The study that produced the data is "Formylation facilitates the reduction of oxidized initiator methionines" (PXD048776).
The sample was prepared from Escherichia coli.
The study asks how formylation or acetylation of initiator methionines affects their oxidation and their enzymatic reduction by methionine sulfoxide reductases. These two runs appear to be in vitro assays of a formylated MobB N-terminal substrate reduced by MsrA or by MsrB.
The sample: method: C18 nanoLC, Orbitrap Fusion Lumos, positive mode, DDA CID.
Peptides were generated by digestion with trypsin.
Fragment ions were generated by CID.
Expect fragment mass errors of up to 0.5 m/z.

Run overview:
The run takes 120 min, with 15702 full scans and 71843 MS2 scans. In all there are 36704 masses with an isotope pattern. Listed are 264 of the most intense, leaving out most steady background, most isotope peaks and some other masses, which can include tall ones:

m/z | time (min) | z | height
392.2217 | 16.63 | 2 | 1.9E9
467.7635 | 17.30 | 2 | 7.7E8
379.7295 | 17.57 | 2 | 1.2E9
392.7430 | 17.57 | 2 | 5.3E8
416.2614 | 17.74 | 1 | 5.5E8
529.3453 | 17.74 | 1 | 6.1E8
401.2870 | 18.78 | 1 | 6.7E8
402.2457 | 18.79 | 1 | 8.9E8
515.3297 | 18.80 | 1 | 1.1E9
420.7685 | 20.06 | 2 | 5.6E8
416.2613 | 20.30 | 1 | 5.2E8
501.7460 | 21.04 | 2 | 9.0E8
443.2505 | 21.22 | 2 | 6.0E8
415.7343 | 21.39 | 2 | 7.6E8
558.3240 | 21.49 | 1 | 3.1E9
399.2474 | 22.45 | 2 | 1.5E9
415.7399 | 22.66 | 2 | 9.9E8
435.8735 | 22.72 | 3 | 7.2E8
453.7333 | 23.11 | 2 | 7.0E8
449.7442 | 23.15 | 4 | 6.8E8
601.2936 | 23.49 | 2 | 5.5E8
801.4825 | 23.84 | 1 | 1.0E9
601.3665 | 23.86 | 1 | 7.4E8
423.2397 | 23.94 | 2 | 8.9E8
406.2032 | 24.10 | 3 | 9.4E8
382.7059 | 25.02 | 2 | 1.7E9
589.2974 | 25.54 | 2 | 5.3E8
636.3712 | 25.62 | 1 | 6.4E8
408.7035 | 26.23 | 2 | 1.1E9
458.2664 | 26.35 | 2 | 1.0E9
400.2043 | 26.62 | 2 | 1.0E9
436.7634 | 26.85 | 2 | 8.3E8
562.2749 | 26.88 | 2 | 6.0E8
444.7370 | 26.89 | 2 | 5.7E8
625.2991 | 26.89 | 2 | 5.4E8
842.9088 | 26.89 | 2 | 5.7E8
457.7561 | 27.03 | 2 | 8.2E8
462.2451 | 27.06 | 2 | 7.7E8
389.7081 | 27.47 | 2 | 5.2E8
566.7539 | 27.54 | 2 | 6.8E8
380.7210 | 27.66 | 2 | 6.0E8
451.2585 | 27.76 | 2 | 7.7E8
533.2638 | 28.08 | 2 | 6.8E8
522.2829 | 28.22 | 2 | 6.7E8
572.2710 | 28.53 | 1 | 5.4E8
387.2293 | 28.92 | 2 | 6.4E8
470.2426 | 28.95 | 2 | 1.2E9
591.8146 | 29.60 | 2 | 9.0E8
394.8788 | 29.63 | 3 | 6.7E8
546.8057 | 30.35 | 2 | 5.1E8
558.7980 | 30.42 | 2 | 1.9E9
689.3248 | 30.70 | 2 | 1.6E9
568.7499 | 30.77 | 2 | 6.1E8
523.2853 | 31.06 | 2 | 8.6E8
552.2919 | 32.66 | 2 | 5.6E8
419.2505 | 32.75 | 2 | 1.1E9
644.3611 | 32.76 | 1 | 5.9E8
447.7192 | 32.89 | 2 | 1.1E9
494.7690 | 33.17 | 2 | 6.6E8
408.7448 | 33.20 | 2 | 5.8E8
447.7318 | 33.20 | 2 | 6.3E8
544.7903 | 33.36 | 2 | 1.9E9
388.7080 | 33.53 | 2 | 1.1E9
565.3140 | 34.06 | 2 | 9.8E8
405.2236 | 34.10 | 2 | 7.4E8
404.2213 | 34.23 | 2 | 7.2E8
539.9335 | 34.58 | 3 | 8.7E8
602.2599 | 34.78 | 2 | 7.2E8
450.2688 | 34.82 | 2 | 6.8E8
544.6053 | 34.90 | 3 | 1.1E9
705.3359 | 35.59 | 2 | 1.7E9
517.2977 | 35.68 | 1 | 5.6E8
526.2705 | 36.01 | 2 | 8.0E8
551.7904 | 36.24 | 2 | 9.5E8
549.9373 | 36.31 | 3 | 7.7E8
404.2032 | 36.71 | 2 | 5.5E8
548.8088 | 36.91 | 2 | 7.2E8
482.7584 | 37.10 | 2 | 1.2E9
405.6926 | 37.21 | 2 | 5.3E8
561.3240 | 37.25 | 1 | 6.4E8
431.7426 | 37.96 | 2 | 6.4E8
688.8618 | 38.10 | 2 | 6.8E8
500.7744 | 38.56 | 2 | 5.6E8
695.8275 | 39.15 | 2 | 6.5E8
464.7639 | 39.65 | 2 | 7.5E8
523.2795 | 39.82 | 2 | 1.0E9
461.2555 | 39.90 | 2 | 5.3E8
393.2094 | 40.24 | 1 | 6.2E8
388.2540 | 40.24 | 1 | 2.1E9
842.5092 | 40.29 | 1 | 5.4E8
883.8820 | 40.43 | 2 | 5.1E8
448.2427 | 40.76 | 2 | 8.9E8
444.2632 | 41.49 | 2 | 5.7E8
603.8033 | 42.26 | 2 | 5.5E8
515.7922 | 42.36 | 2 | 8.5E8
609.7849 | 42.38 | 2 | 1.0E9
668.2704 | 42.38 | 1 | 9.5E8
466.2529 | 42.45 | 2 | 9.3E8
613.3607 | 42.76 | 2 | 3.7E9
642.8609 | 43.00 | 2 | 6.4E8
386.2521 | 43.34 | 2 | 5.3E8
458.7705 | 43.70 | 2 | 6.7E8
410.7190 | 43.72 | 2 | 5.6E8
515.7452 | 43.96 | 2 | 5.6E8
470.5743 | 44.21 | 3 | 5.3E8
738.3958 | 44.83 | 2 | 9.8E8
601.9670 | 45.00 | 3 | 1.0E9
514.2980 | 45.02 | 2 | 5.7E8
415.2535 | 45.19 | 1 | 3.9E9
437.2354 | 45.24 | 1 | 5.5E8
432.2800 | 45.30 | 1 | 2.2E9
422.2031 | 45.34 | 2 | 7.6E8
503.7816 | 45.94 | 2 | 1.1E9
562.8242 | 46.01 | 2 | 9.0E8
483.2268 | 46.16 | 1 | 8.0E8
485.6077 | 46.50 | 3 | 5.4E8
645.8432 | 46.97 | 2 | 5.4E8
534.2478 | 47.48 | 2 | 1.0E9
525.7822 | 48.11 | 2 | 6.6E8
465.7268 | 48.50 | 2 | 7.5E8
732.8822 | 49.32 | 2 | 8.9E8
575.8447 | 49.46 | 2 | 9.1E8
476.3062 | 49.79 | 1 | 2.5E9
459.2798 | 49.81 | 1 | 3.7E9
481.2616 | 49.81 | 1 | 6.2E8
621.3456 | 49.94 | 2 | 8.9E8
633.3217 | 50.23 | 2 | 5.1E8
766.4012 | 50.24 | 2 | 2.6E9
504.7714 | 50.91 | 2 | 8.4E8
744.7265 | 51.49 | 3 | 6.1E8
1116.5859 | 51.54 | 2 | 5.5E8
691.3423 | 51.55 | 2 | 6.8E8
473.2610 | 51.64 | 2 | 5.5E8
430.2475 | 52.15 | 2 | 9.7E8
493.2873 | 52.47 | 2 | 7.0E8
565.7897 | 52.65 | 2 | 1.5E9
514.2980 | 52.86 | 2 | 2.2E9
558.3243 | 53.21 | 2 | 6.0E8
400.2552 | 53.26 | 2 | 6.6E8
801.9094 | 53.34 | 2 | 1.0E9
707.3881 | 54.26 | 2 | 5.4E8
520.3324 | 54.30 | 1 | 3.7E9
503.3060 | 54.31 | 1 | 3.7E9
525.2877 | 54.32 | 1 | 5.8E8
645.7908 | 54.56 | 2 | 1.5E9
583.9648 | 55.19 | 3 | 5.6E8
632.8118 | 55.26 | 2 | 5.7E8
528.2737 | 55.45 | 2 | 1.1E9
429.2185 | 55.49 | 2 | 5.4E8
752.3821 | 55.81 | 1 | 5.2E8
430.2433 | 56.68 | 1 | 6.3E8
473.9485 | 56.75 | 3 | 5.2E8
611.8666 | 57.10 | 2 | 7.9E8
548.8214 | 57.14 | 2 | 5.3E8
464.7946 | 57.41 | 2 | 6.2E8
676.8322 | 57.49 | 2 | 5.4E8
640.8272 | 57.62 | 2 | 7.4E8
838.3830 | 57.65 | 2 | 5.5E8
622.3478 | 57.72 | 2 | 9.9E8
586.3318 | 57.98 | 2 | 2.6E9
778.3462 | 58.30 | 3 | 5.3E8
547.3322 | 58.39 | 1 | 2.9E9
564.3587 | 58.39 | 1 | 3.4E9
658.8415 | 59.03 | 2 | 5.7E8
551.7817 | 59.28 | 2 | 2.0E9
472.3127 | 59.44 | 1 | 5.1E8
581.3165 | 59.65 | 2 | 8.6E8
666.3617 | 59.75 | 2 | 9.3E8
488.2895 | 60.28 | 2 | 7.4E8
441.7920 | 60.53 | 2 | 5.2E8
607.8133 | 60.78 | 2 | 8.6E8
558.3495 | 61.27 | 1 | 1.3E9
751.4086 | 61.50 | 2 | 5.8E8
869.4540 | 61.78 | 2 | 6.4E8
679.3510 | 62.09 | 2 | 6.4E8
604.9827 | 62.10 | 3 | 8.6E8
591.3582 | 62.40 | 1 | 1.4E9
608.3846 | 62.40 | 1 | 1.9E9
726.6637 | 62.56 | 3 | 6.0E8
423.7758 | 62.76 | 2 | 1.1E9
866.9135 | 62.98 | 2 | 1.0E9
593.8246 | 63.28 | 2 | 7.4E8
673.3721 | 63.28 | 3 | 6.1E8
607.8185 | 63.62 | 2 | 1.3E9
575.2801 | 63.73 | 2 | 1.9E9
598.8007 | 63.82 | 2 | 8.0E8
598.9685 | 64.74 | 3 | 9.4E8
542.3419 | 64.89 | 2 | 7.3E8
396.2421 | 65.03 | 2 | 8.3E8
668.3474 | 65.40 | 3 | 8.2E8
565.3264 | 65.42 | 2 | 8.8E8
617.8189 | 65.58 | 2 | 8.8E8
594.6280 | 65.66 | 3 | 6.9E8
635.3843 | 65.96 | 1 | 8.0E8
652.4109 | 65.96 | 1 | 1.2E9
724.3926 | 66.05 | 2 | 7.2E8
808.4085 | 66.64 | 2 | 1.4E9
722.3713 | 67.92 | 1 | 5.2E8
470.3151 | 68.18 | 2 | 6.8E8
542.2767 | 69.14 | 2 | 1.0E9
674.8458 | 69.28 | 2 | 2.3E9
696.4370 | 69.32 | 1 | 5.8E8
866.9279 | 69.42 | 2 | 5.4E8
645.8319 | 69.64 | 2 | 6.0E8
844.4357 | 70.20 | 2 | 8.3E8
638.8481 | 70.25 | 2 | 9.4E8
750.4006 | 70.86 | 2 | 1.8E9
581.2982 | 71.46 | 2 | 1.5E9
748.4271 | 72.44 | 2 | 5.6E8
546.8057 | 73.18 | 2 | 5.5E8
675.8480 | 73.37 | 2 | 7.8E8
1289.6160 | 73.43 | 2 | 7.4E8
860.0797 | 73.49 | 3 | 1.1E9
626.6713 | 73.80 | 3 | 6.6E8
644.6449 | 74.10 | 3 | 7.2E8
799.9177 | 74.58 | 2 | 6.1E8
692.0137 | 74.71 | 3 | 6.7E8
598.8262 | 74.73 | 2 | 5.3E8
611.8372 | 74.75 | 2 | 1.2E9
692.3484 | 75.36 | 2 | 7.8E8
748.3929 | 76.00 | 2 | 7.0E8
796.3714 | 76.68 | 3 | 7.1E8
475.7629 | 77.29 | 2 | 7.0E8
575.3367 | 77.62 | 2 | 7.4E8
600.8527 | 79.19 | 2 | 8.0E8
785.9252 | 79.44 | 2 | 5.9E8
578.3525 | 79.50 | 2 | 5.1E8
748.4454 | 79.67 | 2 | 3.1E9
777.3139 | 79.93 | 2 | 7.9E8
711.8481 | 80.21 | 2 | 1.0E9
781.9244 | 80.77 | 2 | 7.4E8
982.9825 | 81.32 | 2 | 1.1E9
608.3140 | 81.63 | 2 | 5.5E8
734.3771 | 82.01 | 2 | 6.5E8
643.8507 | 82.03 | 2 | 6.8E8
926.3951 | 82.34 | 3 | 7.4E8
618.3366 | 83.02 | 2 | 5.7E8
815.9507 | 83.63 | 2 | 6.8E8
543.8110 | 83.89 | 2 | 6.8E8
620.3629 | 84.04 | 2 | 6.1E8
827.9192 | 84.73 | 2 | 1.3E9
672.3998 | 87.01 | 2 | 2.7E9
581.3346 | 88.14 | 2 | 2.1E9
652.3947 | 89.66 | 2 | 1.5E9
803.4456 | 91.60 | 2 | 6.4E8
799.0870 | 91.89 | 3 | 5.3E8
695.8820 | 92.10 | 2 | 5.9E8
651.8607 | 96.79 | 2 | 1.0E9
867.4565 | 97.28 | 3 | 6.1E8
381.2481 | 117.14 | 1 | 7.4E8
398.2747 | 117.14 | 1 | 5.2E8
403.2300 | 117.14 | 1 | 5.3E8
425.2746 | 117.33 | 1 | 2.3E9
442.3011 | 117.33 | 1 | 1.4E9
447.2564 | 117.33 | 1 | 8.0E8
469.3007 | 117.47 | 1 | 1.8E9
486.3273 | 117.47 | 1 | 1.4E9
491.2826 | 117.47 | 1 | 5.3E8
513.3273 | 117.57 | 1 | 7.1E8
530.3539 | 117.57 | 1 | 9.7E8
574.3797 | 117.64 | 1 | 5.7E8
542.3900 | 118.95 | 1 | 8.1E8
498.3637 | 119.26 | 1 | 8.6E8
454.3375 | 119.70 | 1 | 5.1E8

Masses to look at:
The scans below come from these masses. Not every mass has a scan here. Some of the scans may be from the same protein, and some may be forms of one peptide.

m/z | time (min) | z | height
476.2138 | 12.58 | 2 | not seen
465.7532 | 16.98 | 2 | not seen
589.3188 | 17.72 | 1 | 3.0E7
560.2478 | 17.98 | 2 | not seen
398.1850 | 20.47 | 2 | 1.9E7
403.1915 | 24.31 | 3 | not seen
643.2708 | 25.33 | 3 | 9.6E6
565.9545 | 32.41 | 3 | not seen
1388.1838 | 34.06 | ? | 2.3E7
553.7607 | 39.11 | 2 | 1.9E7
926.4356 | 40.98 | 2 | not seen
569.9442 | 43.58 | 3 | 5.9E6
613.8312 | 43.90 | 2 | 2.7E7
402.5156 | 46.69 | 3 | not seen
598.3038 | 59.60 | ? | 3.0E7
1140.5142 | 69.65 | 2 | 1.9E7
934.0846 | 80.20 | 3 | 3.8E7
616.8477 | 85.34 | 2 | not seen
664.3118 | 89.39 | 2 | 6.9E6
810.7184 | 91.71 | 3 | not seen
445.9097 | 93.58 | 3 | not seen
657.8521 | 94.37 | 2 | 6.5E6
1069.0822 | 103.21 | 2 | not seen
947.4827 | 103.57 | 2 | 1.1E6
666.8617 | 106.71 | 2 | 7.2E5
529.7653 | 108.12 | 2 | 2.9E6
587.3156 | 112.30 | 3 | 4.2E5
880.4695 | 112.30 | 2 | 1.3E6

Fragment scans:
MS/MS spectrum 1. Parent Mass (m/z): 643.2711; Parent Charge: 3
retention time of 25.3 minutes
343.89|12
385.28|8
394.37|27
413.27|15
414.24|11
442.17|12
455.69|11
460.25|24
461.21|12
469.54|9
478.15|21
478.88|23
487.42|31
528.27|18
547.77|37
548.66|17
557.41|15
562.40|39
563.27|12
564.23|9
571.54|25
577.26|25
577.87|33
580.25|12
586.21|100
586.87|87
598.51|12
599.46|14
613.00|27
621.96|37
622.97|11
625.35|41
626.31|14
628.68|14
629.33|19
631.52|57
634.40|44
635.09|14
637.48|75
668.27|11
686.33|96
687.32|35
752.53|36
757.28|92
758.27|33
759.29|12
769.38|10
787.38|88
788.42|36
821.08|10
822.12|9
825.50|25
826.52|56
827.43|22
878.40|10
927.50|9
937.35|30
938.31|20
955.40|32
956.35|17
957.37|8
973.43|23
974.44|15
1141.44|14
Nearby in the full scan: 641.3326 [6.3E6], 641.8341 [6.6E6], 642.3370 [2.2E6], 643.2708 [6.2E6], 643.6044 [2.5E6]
Candidate peptides:
1) TADHGC[+57.0215]DPTWTGTDHTR | 99%
Protein: Phosphopentomutase (deoB, P0A6K8)
Ions assigned: 586.21 (y10++ or y15+++) | 686.33 (y6) | 757.28 (b7) | 787.38 (y7) | 637.48 (prec-H2O+++) | 562.40 (b10-H2O++) | 547.77 (y14+++) | 621.96 (b11++) | 752.53 (y13++) | 788.42 (y7 isotope) | 687.32 (y6 isotope) | 955.40 (b9) | 487.42 (y8++) | 613.00 (b11-H2O++) | 394.37 (y7++) | 571.54 (b10++) | 973.43 (y8) | 629.33 (y5) | 528.27 (y4) | 956.35 (b9 isotope) | 413.27 (y3) | 974.44 (y8 isotope) | 1141.44 (b10) | 343.89 (y6++) | 668.27 (y6-H2O) | 769.38 (y7-H2O) | 821.08 (y14++) | 878.40 (y15++)

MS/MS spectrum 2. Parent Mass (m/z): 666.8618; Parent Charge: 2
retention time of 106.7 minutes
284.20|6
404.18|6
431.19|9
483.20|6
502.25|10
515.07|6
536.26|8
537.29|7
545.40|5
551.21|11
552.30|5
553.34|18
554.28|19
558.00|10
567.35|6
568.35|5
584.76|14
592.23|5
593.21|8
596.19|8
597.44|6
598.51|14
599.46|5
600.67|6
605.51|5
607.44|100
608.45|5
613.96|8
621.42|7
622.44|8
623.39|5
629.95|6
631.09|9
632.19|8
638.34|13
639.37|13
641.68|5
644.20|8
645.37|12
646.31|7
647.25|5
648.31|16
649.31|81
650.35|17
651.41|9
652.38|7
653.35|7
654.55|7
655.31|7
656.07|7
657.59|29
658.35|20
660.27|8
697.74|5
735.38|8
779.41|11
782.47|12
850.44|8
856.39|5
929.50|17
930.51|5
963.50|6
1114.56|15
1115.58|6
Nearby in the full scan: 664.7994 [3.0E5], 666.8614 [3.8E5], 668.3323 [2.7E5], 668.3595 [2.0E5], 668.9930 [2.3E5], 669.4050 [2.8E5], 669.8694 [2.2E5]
Candidate peptides:
1) QQILADLFGQVT | 99%
Protein: Maltose O-acetyltransferase (maa, P77791)
Ions assigned: 554.28 (b5) | 929.50 (b8) | 1114.56 (b10) | 782.47 (b7) | 551.21 (y5) | 779.41 (y7) | 536.26 (b5-H2O) | 850.44 (y8) | 483.20 (b4) | 404.18 (y4) | 963.50 (y9) | 1115.58 (b10 isotope) | 552.30 (y5 isotope) | 930.51 (b8 isotope)

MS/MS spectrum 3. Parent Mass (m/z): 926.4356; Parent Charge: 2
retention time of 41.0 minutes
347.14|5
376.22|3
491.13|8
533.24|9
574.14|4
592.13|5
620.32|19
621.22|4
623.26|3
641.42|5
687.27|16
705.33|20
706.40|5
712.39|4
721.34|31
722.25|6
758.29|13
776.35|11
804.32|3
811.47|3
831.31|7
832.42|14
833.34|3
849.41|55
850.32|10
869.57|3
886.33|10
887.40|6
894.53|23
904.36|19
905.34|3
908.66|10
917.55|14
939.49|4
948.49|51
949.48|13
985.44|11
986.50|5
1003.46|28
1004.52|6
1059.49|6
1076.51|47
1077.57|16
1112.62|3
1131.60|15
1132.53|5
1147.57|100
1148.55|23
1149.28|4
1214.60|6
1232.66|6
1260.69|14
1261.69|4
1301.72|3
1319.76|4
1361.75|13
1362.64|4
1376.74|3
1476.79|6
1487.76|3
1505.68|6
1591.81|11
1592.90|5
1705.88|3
Candidate peptides:
1) LM[+15.9949]DDTIAQVQTSGEAEK | 99%
Protein: Glutamate/aspartate import solute-binding protein (gltI, P37902)
Ions assigned: 1147.57 (y11) | 849.41 (y8) | 948.49 (y9) | 1076.51 (y10) | 721.34 (y7) | 1003.46 (b9) | 1148.55 (y11 isotope) | 705.33 (b6) | 620.32 (y6) | 904.36 (b8) | 1077.57 (y10 isotope) | 687.27 (b6-H2O) | 1131.60 (b10) | 1260.69 (y12) | 917.55 (prec-H2O++) | 832.42 (y8-NH3) | 1361.75 (y13) | 949.48 (y9 isotope) | 758.29 (b7-H2O) | 1591.81 (y15) | 776.35 (b7) | 985.44 (b9-H2O) | 850.32 (y8 isotope) | 886.33 (b8-H2O) | 533.24 (y5) | 491.13 (b4) | 831.31 (y8-H2O) | 1059.49 (y10-NH3) | 1004.52 (b9 isotope) | 1505.68 (b14) | 1214.60 (b11-H2O) | 1232.66 (b11) | 722.25 (y7 isotope) | 1476.79 (y14) | 592.13 (b5) | 1592.90 (y15 isotope) | 706.40 (b6 isotope) | 1132.53 (b10 isotope) | 347.14 (y3) | 1261.69 (y12 isotope) | 1319.76 (b12) | 621.22 (y6 isotope) | 574.14 (b5-H2O) | 1362.64 (y13 isotope) | 1705.88 (b16) | 1487.76 (b14-H2O) | 833.34 (y8-NH3 isotope) | 1376.74 (b13) | 905.34 (b8 isotope) | 1301.72 (b12-H2O) | 376.22 (b3)

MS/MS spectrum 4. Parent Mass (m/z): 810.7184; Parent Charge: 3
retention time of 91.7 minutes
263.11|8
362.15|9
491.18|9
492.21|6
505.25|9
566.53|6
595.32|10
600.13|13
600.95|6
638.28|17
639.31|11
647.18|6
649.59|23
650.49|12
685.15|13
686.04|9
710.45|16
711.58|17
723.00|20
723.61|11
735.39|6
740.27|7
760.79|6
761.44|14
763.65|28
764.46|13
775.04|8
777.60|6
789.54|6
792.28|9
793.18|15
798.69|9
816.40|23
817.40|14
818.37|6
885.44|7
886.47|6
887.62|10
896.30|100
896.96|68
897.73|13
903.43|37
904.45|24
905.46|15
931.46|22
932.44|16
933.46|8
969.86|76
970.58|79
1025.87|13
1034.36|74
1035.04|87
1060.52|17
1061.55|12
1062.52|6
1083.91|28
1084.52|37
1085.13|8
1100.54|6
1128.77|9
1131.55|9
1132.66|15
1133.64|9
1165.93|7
Candidate peptides:
1) LM[+15.9949]DDTIAQVQTSGEAEKWFDK with an M+2 precursor | 65%
Protein: Glutamate/aspartate import solute-binding protein (gltI, P37902), if the peptide is right
Ions assigned: 969.86 (y17++) | 1083.91 (b19++) | 649.59 (y11++) | 1132.66 (b20-H2O++) | 685.15 (y18+++) | 723.61 (y19+++ or y5) | 595.32 (y4) | 491.18 (b4) | 1131.55 (b10) | 362.15 (y5++) | 566.53 (b10++)

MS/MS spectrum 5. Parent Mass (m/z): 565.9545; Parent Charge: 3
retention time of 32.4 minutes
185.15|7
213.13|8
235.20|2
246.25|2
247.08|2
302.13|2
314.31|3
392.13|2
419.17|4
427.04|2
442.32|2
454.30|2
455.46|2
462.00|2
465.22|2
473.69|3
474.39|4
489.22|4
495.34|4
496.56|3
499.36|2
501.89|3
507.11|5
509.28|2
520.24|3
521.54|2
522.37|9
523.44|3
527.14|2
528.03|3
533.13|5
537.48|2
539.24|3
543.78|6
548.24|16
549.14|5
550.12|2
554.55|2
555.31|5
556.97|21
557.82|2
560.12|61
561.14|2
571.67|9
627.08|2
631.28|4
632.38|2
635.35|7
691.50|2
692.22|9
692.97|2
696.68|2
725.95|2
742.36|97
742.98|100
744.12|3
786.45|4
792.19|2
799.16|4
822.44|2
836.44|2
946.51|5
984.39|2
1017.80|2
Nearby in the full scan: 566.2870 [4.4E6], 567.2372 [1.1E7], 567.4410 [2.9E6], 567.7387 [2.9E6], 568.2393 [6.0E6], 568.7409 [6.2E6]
Candidate peptides:
1) VITLQPHAGEM[+15.9949]QEAR | 99%
Protein: Probable iron export ATP-binding protein FetA (fetA, P77279)
Ions assigned: 742.36 (y13++) | 560.12 (prec-H2O+++) | 522.37 (y9++) | 571.67 (y10++) | 692.22 (y12++) | 213.13 (b2) | 185.15 (a2) | 555.31 (b5) | 799.16 (y14++) | 314.31 (b3) | 725.95 (b13++) | 454.30 (y8++)

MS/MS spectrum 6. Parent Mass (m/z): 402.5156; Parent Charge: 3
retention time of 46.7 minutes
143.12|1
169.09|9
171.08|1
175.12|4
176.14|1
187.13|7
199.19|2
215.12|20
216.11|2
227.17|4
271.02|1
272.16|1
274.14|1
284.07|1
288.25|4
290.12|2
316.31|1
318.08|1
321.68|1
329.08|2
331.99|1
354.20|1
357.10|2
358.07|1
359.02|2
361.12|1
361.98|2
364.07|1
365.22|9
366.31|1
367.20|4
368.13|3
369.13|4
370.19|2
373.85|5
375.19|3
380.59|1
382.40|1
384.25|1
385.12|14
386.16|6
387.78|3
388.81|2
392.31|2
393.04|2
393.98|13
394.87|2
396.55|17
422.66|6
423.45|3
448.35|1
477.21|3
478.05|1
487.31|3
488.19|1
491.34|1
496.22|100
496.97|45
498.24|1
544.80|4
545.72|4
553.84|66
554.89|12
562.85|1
Candidate peptides:
1) VDFDSSWGHR | 99%
Protein: Phosphopentomutase (deoB, P0A6K8)
Ions assigned: 496.22 (y8++) | 553.84 (y9++) | 215.12 (b2) | 396.55 (prec-H2O+++) | 365.22 (y6++) | 187.13 (a2) | 422.66 (y7++) | 369.13 (y3) | 175.12 (y1) | 477.21 (b4) | 478.05 (b4 isotope)

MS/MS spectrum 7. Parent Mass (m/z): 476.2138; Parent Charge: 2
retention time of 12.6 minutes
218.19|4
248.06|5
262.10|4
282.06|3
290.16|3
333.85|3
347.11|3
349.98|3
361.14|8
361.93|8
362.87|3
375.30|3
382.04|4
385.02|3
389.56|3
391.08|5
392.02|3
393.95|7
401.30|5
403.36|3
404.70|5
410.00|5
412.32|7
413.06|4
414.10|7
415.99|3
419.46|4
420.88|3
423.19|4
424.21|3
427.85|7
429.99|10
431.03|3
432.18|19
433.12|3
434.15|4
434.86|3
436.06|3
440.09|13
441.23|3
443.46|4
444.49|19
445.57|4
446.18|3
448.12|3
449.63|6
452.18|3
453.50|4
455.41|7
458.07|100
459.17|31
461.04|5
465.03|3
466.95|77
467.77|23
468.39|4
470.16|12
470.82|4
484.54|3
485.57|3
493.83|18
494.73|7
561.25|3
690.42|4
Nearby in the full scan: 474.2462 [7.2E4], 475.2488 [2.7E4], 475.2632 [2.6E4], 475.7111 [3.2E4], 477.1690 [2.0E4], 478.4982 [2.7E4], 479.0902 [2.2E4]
Candidate peptides:
1) M[+15.9949]NEQSQAK | 90%
Protein: Iron-sulfur cluster carrier protein (mrp, P0AF08)
Ions assigned: 466.95 (prec-H2O++) | 391.08 (b3) | 218.19 (y2) | 262.10 (b2) | 690.42 (y6) | 561.25 (y5)

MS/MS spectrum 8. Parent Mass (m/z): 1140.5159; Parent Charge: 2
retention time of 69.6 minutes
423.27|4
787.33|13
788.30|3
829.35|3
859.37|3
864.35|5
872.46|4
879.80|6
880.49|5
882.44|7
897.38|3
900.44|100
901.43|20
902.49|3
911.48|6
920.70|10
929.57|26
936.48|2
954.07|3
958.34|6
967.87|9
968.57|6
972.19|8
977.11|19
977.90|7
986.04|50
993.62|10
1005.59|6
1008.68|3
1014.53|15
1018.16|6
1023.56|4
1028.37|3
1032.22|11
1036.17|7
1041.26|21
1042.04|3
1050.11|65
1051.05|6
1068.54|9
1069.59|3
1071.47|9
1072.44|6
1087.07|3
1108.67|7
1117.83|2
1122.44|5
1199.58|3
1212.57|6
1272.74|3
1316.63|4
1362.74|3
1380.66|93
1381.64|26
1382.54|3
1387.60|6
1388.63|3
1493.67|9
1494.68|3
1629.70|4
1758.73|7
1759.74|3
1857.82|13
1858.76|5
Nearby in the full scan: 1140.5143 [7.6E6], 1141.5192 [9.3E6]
Candidate peptides:
1) AHEGSTGFIPAGM[+15.9949]DGNAEVIGAY | 99%
Protein: Phosphopentomutase (deoB, P0A6K8)
Ions assigned: 900.44 (b9) | 1380.66 (y14) | 1050.11 (b22++) | 986.04 (b20++) | 929.57 (b19++) | 1381.64 (y14 isotope) | 901.43 (b9 isotope) | 977.11 (b20-H2O++) | 1014.53 (b21++) | 787.33 (b8) | 1857.82 (b19) | 1068.54 (b11) | 1493.67 (y15) | 1758.73 (b18) | 882.44 (b9-H2O) | 1212.57 (y12) | 1387.60 (b14) | 1858.76 (b19 isotope) | 423.27 (y4) | 872.46 (a9) | 1629.70 (b17) | 1388.63 (b14 isotope) | 1494.68 (y15 isotope) | 1069.59 (b11 isotope) | 788.30 (b8 isotope) | 1759.74 (b18 isotope) | 1362.74 (y14-H2O)

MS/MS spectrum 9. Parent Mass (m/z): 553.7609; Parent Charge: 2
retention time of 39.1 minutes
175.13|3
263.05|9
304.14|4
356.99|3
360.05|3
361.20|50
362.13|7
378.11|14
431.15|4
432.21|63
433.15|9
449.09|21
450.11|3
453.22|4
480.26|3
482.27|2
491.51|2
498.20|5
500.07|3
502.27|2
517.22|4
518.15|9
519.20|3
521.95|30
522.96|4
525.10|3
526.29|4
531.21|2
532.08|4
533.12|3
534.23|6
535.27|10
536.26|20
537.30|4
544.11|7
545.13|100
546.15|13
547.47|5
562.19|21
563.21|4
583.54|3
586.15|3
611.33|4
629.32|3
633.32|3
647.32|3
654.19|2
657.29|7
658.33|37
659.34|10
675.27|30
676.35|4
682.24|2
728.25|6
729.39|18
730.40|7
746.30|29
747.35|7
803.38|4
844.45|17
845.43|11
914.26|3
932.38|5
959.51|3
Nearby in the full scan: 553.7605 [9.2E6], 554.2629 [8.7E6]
Candidate peptides:
1) M[+15.9949]DDALLAGER | 99%
Protein: Glutamate/aspartate import solute-binding protein (gltI, P37902)
Ions assigned: 432.21 (y4) | 361.20 (y3) | 658.33 (y6) | 675.27 (b6) | 746.30 (b7) | 562.19 (b5) | 449.09 (b4) | 729.39 (y7) | 844.45 (y8) | 378.11 (b3) | 845.43 (y8 isotope) | 659.34 (y6 isotope) | 263.05 (b2) | 433.15 (y4 isotope) | 747.35 (b7 isotope) | 362.13 (y3 isotope) | 544.11 (b5-H2O) | 657.29 (b6-H2O) | 730.40 (y7 isotope) | 534.23 (a5) | 728.25 (b7-H2O) | 932.38 (b9) | 676.35 (b6 isotope) | 803.38 (b8) | 431.15 (b4-H2O) | 304.14 (y2) | 563.21 (b5 isotope) | 175.13 (y1) | 647.32 (a6) | 480.26 (y9++) | 450.11 (b4 isotope) | 360.05 (b3-H2O) | 959.51 (y9)

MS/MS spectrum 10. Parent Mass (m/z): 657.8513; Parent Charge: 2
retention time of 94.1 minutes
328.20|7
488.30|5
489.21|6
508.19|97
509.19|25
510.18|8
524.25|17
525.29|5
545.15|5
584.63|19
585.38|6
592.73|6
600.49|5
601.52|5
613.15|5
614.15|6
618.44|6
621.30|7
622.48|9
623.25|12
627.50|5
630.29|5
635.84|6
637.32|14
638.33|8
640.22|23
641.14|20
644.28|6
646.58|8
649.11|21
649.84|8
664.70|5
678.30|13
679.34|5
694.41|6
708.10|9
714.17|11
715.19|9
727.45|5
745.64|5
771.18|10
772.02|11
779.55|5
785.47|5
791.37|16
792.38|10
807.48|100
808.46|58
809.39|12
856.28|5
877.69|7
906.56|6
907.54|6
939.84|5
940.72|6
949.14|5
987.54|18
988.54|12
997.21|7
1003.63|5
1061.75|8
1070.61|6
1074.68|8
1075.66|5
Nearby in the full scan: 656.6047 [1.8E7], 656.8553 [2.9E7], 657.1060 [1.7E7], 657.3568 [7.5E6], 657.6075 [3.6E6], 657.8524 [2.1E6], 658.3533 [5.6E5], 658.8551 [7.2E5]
Candidate peptides:
1) VEVPVLGIVENM[+15.9949] | 99%
Protein: Iron-sulfur cluster carrier protein (mrp, P0AF08)
Ions assigned: 807.48 (b8) | 508.19 (y4) | 808.46 (b8 isotope) | 509.19 (y4 isotope) | 649.11 (prec-H2O++) | 987.54 (y9) | 524.25 (b5) | 791.37 (y7) | 637.32 (b6) | 678.30 (y6) | 988.54 (y9 isotope) | 792.38 (y7 isotope) | 621.30 (y5) | 328.20 (b3) | 906.56 (b9) | 694.41 (b7) | 525.29 (b5 isotope) | 679.34 (y6 isotope)

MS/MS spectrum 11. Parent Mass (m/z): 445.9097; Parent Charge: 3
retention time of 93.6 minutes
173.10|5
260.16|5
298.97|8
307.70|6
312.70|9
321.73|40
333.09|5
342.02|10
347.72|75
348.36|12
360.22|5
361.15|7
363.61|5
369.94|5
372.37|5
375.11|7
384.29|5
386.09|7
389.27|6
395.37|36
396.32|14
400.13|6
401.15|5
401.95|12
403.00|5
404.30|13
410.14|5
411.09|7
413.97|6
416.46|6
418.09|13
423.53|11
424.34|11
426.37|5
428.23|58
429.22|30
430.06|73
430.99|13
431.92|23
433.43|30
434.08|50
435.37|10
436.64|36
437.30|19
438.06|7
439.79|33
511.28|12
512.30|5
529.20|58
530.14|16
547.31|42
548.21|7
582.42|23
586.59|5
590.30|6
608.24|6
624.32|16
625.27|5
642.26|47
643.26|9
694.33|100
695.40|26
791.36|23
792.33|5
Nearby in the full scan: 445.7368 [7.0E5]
Candidate peptides:
1) ATGLDALFDATIK | 99%
Protein: Phosphopentomutase (deoB, P0A6K8)
Ions assigned: 694.33 (y6) | 347.72 (y6++) | 529.20 (b6) | 642.26 (b7) | 547.31 (y5) | 321.73 (b7++) | 395.37 (b8++) | 439.79 (y8++) | 695.40 (y6 isotope) | 582.42 (y11++) | 530.14 (b6 isotope) | 404.30 (y7++) | 643.26 (b7 isotope) | 312.70 (b7-H2O++) | 548.21 (y5 isotope) | 361.15 (y3) | 260.16 (y2) | 173.10 (b2)

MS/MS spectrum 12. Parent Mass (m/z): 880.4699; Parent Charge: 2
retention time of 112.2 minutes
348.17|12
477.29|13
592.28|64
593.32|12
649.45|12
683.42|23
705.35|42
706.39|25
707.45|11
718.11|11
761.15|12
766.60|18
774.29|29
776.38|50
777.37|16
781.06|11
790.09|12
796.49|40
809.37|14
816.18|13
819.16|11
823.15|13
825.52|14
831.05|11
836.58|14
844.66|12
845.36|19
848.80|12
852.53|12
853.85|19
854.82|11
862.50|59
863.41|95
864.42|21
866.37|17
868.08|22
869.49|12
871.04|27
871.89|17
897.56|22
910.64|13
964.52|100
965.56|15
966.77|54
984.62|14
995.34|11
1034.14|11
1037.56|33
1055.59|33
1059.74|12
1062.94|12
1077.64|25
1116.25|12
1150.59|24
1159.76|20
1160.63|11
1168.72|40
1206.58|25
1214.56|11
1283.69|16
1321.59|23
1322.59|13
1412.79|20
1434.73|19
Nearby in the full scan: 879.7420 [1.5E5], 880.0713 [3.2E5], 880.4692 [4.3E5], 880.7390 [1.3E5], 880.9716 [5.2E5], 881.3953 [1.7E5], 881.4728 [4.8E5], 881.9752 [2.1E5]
Candidate peptides:
1) VLLLDEITSALDESNK | 99%
Protein: Probable iron export ATP-binding protein FetA (fetA, P77279)
Ions assigned: 964.52 (y9) | 863.41 (y8) | 592.28 (y5) | 776.38 (y7) | 705.35 (y6) | 796.49 (b7) | 1168.72 (b11) | 1055.59 (b10) | 1037.56 (b10-H2O) | 706.39 (y6 isotope) | 1206.58 (y11) | 1077.64 (y10) | 683.42 (b6) | 1321.59 (y12) | 897.56 (b8) | 864.42 (y8 isotope) | 1412.79 (b13) | 1434.73 (y13) | 1283.69 (b12) | 777.37 (y7 isotope) | 965.56 (y9 isotope) | 984.62 (b9) | 1322.59 (y12 isotope) | 477.29 (y4) | 593.32 (y5 isotope) | 348.17 (y3) | 718.11 (y13++) | 831.05 (y15++)

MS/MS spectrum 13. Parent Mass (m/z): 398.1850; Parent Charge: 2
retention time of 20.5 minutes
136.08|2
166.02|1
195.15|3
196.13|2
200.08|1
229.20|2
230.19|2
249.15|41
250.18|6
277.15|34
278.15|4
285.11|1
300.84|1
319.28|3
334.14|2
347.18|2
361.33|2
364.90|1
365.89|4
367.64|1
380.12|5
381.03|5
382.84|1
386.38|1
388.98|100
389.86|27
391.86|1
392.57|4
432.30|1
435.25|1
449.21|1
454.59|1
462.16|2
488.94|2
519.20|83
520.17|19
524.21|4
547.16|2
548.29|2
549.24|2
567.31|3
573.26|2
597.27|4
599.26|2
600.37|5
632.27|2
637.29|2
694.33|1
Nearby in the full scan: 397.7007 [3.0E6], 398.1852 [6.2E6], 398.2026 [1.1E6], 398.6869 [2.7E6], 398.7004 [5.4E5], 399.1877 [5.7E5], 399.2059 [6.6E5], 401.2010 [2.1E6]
Candidate peptides: unassigned

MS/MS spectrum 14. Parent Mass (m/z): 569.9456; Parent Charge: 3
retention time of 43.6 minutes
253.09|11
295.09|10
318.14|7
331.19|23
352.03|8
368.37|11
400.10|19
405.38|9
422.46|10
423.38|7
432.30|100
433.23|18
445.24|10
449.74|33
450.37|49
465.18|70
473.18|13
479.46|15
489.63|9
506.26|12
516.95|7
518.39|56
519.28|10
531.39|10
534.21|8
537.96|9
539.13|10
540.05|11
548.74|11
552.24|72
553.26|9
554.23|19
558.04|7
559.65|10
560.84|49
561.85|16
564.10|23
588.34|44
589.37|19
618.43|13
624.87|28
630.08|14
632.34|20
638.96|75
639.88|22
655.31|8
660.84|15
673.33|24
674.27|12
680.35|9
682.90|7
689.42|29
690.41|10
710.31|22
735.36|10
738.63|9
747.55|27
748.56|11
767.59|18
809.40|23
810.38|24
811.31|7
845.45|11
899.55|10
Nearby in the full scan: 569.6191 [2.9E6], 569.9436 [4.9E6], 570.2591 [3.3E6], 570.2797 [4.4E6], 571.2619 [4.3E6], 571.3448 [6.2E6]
Candidate peptides:
1) TLEEVTGDQM[+15.9949]GVTGVR | 99%
Protein: Thioredoxin reductase (trxB, P0A9P5)
Ions assigned: 432.30 (y4) | 638.96 (b12++) | 518.39 (y10++) | 560.84 (b10++) | 588.34 (y6) | 689.42 (b13++) | 747.55 (y14++) | 673.33 (b6) | 331.19 (y3) | 564.10 (prec-H2O+++) | 554.23 (b5-H2O) | 433.23 (y4 isotope) | 767.59 (b15++) | 473.18 (b4) | 618.43 (y12++) | 674.27 (b6 isotope) | 845.45 (b8) | 531.39 (y5) | 735.36 (y7) | 489.63 (y9++) | 655.31 (b6-H2O) | 682.90 (y13++)

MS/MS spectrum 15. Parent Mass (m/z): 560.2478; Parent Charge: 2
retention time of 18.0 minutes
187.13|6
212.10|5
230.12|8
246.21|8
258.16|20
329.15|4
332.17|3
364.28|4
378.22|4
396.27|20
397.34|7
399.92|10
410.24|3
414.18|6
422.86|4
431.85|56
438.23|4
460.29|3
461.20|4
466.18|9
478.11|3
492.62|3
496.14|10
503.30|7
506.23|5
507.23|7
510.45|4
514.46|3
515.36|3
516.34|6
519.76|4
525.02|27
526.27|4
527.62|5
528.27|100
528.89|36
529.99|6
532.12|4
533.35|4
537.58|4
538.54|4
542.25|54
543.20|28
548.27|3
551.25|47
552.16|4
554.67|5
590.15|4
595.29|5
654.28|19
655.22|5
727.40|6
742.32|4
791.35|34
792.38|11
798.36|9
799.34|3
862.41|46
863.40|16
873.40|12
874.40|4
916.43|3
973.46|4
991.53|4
Candidate peptides:
1) AWAHEM[+15.9949]SSGK | 99%
Protein: Phosphopentomutase (deoB, P0A6K8)
Ions assigned: 431.85 (y8++) | 551.25 (prec-H2O++) | 862.41 (y8) | 791.35 (y7) | 525.02 (y9++) | 396.27 (y7++) | 258.16 (b2) | 654.28 (y6) | 863.40 (y8 isotope) | 792.38 (y7 isotope) | 466.18 (b4) | 230.12 (a2) | 507.23 (y5-H2O) | 187.13 (y2-NH3) | 655.22 (y6 isotope) | 595.29 (b5) | 378.22 (y4) | 329.15 (b3) | 438.23 (a4) | 742.32 (b6) | 973.46 (b9) | 916.43 (b8)

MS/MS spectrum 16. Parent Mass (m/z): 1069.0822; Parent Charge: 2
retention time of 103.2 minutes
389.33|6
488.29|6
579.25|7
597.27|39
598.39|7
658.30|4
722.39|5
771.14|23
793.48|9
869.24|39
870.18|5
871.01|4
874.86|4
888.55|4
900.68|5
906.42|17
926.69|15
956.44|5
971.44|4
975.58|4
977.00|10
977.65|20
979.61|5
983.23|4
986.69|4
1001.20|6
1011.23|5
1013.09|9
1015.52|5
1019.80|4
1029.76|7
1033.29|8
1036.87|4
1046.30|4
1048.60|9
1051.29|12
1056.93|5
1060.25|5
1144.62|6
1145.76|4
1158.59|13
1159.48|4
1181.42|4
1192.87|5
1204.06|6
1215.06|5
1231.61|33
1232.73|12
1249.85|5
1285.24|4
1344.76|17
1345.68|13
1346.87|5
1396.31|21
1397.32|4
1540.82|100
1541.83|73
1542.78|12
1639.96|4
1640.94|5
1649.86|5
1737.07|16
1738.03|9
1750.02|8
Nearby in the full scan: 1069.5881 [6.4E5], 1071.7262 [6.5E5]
Candidate peptides:
1) AITDPVPVLSDEEIAVVLEK | 99%
Protein: L-fuculose phosphate aldolase (fucA, Q8X6R8)
Ions assigned: 1540.82 (y14) | 1541.83 (y14 isotope) | 597.27 (b6) | 869.24 (y16++) | 1231.61 (y11) | 771.14 (y14++) | 906.42 (b9) | 1344.76 (y12) | 1737.07 (y16) | 926.69 (y17++) | 1345.68 (y12 isotope) | 1232.73 (y11 isotope) | 977.00 (y18++) | 1738.03 (y16 isotope) | 793.48 (b8) | 1029.76 (y9) | 598.39 (b6 isotope) | 579.25 (b6-H2O) | 488.29 (y4) | 1144.62 (y10) | 389.33 (y3) | 900.68 (y8) | 1649.86 (b16) | 1060.25 (prec-H2O++) | 722.39 (y13++) | 1640.94 (y15 isotope) | 888.55 (b9-H2O) | 1145.76 (y10 isotope) | 658.30 (y6) | 1639.96 (y15) | 975.58 (b10-H2O)

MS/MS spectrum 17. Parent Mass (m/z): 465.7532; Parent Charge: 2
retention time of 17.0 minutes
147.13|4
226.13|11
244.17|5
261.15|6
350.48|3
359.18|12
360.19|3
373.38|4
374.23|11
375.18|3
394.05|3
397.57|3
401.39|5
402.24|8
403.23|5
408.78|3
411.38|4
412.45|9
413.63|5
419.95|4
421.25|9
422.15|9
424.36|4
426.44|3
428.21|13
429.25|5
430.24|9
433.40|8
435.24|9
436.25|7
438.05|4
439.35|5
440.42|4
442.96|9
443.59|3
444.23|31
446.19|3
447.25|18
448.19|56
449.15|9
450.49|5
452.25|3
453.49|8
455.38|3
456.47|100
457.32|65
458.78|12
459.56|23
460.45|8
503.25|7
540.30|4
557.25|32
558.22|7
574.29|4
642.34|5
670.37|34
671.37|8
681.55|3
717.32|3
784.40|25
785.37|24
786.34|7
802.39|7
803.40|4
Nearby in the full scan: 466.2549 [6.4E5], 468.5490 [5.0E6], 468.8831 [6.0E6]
Candidate peptides:
1) RAAEELNK | 98%
Protein: Alkyl hydroperoxide reductase subunit F (ahpF, P35340)
Ions assigned: 456.47 (prec-H2O++) | 670.37 (b6) | 557.25 (b5) | 784.40 (b7) | 428.21 (b4) | 374.23 (y3) | 671.37 (b6 isotope) | 503.25 (y4) | 558.22 (b5 isotope) | 261.15 (y2) | 429.25 (b4 isotope) | 642.34 (a6) | 147.13 (y1) | 540.30 (b5-NH3) | 375.18 (y3 isotope)

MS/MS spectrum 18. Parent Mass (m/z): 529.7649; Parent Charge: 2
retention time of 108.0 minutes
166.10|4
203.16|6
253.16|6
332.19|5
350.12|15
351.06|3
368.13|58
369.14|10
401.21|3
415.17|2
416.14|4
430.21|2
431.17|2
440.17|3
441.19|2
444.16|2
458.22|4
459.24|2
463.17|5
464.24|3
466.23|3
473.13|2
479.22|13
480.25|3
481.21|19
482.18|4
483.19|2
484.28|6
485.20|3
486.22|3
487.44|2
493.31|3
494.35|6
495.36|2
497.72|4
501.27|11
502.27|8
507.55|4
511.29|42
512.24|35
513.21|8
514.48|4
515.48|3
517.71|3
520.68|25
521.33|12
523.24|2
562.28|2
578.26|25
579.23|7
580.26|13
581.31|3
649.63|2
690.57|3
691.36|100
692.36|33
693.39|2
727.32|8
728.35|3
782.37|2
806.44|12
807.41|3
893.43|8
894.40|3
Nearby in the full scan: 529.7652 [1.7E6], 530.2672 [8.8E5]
Candidate peptides:
1) AFIM[+15.9949]VLDSF | 99%
Protein: Phosphopentomutase (deoB, P0A6K8)
Ions assigned: 691.36 (b6) | 368.13 (y3) | 692.36 (b6 isotope) | 520.68 (prec-H2O++) | 578.26 (b5) | 481.21 (y4) | 350.12 (y3-H2O) | 580.26 (y5) | 479.22 (b4) | 806.44 (b7) | 369.14 (y3 isotope) | 893.43 (b8) | 727.32 (y6) | 579.23 (b5 isotope) | 253.16 (y2) | 463.17 (y4-H2O) | 332.19 (b3) | 166.10 (y1) | 482.18 (y4 isotope) | 807.41 (b7 isotope) | 480.25 (b4 isotope) | 581.31 (y5 isotope) | 894.40 (b8 isotope) | 728.35 (y6 isotope) | 562.28 (y5-H2O)

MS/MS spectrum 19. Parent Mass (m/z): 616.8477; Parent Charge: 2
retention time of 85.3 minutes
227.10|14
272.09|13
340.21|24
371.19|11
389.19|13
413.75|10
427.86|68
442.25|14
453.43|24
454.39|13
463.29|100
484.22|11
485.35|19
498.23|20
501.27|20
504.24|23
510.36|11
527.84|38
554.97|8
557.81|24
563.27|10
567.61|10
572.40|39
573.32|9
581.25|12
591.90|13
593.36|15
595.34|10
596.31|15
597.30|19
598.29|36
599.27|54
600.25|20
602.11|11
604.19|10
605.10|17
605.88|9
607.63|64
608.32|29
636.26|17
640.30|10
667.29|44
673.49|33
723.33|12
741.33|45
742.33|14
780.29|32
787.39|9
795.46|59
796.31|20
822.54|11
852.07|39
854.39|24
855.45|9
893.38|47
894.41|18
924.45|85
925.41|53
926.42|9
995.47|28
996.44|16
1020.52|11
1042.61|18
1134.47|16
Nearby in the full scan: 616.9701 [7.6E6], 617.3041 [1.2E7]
Candidate peptides:
1) LLILGSGPAGYTA | 99%
Protein: Thioredoxin reductase (trxB, P0A9P5)
Ions assigned: 607.63 (prec-H2O++) | 893.38 (y10) | 780.29 (y9) | 340.21 (b3) | 453.43 (b4) | 597.30 (b6) | 1042.61 (b11) | 894.41 (y10 isotope) | 636.26 (y7) | 227.10 (b2) | 723.33 (y8) | 822.54 (b9) | 510.36 (b5)

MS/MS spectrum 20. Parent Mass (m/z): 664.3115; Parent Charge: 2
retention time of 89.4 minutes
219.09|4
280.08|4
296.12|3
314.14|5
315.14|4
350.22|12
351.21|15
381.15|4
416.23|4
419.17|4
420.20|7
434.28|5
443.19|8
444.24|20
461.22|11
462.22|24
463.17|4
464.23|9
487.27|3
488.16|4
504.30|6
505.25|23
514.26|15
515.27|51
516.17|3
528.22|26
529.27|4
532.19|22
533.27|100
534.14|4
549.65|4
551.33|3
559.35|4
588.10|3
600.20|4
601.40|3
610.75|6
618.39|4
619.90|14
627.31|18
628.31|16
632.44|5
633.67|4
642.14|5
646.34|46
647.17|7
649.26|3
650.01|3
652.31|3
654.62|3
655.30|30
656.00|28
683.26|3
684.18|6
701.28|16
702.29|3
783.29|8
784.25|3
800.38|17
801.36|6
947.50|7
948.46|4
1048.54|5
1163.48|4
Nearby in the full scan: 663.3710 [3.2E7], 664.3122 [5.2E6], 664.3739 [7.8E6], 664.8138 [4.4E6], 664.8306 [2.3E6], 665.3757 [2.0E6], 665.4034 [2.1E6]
Candidate peptides:
1) EAGDNTIVFTNF | 99%
Protein: Phosphopentomutase (deoB, P0A6K8)
Ions assigned: 655.30 (prec-H2O++) | 528.22 (y4) | 627.31 (y5) | 800.38 (b8) | 701.28 (b7) | 783.29 (b8-NH3) | 947.50 (b9) | 684.18 (b7-NH3) | 801.36 (b8 isotope) | 1048.54 (b10) | 529.27 (y4 isotope) | 948.46 (b9 isotope) | 381.15 (y3) | 280.08 (y2) | 683.26 (b7-H2O) | 784.25 (b8-NH3 isotope) | 487.27 (b5) | 588.10 (b6) | 702.29 (b7 isotope)

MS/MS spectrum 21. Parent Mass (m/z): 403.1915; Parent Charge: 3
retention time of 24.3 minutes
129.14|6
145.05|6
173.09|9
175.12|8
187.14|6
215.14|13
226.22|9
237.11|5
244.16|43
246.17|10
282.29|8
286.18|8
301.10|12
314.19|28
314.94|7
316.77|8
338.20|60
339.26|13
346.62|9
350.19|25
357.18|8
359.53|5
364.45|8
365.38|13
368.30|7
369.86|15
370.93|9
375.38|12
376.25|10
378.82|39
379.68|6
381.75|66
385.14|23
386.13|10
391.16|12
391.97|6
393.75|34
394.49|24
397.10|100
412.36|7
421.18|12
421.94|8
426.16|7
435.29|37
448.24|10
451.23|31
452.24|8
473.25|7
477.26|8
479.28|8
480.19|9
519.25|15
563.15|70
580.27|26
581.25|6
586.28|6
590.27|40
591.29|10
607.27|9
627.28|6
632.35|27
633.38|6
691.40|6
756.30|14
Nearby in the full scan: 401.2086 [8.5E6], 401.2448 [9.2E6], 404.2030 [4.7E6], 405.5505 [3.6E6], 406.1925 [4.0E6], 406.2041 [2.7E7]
Candidate peptides:
1) VHQDM[+15.9949]ELYR with an M+1 precursor | 99%
Protein: Quercetin 2,3-dioxygenase (yhhW, P58116)
Ions assigned: 397.10 (prec-H2O+++) | 338.20 (y2) | 378.82 (b6++) | 435.29 (b7++) | 451.23 (y3) | 314.19 (b5++) | 580.27 (y4) | 369.86 (b6-H2O++ or y8+++) | 756.30 (b6) | 226.22 (y3++) | 480.19 (b4) | 364.45 (y5++) | 175.12 (y1) | 452.24 (y3 isotope) | 426.16 (b7-H2O++) | 581.25 (y4 isotope) | 627.28 (b5) | 237.11 (b2)

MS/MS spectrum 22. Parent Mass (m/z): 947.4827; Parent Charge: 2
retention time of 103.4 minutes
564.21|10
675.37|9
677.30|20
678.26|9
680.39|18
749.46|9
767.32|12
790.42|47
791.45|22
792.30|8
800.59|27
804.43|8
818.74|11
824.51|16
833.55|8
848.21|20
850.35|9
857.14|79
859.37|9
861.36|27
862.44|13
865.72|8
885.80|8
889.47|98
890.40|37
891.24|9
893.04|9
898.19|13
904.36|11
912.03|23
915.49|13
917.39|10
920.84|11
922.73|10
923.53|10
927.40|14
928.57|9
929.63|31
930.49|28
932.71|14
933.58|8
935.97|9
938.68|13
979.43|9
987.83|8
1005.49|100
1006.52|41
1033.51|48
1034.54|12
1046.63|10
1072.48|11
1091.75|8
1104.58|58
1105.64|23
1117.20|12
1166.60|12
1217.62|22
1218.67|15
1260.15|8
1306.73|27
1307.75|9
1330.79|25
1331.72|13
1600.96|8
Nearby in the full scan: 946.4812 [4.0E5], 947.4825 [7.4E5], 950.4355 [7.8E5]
Candidate peptides:
1) DAYDVLIVGSGPAGAAAAIY | 90%
Protein: Alkyl hydroperoxide reductase subunit F (ahpF, P35340)
Ions assigned: 1005.49 (y12) | 889.47 (b8) | 1104.58 (y13) | 1033.51 (b10) | 790.42 (b7) | 1006.52 (y12 isotope) | 890.40 (b8 isotope) | 861.36 (y10) | 1330.79 (y15) | 1105.64 (y13 isotope) | 1217.62 (y14) | 791.45 (b7 isotope) | 677.30 (b6) | 1218.67 (y14 isotope) | 862.44 (y10 isotope) | 938.68 (prec-H2O++) | 1331.72 (y15 isotope) | 1034.54 (b10 isotope) | 1072.48 (b11-H2O) | 564.21 (b5) | 678.26 (b6 isotope) | 804.43 (y9)

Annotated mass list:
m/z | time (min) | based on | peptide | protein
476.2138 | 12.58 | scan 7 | M[+15.9949]NEQSQAK | mrp
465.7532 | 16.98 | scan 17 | RAAEELNK | ahpF
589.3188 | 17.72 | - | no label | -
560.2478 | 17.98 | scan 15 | AWAHEM[+15.9949]SSGK | deoB
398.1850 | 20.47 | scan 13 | no label | -
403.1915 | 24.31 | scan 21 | VHQDM[+15.9949]ELYR with an M+1 precursor | yhhW
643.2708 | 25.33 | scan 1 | TADHGC[+57.0215]DPTWTGTDHTR | deoB
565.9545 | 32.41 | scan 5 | VITLQPHAGEM[+15.9949]QEAR | fetA
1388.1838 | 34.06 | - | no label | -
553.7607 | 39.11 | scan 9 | M[+15.9949]DDALLAGER | gltI
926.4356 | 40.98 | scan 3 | LM[+15.9949]DDTIAQVQTSGEAEK | gltI
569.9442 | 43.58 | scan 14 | TLEEVTGDQM[+15.9949]GVTGVR | trxB
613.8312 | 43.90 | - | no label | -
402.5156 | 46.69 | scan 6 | VDFDSSWGHR | deoB
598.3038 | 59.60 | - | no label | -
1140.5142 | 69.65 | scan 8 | AHEGSTGFIPAGM[+15.9949]DGNAEVIGAY | deoB
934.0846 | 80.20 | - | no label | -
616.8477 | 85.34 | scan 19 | LLILGSGPAGYTA | trxB
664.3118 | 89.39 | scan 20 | EAGDNTIVFTNF | deoB
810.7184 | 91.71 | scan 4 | LM[+15.9949]DDTIAQVQTSGEAEKWFDK with an M+2 precursor (uncertain) | gltI, if the peptide is right
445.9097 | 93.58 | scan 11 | ATGLDALFDATIK | deoB
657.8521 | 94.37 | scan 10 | VEVPVLGIVENM[+15.9949] | mrp
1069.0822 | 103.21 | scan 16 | AITDPVPVLSDEEIAVVLEK | fucA
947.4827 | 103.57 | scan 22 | DAYDVLIVGSGPAGAAAAIY | ahpF
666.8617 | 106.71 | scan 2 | QQILADLFGQVT | maa
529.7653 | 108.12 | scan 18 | AFIM[+15.9949]VLDSF | deoB
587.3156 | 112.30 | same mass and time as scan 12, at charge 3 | VLLLDEITSALDESNK | fetA
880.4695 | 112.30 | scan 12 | VLLLDEITSALDESNK | fetA

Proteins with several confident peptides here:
- Scans 1, 6, 8, 11, 15, 18 and 20: 7 peptides of Phosphopentomutase (deoB, P0A6K8). These scans cover residues 4-12, 64-96, 275-287, 291-312 and 345-361 of its 407 residues.
- Scans 3 and 9: 2 peptides of Glutamate/aspartate import solute-binding protein (gltI, P37902). These scans cover residues 204-213 and 248-264 of its 302 residues. Scan 4 may belong here too.
- Scans 5 and 12: 2 peptides of Probable iron export ATP-binding protein FetA (fetA, P77279). These scans cover residues 158-173 and 207-221 of its 225 residues.
- Scans 7 and 10: 2 peptides of Iron-sulfur cluster carrier protein (mrp, P0AF08). These scans cover residues 1-8 and 267-278 of its 369 residues.
- Scans 14 and 19: 2 peptides of Thioredoxin reductase (trxB, P0A9P5). These scans cover residues 9-21 and 207-222 of its 321 residues.
- Scans 17 and 22: 2 peptides of Alkyl hydroperoxide reductase subunit F (ahpF, P35340). These scans cover residues 202-209 and 211-230 of its 521 residues.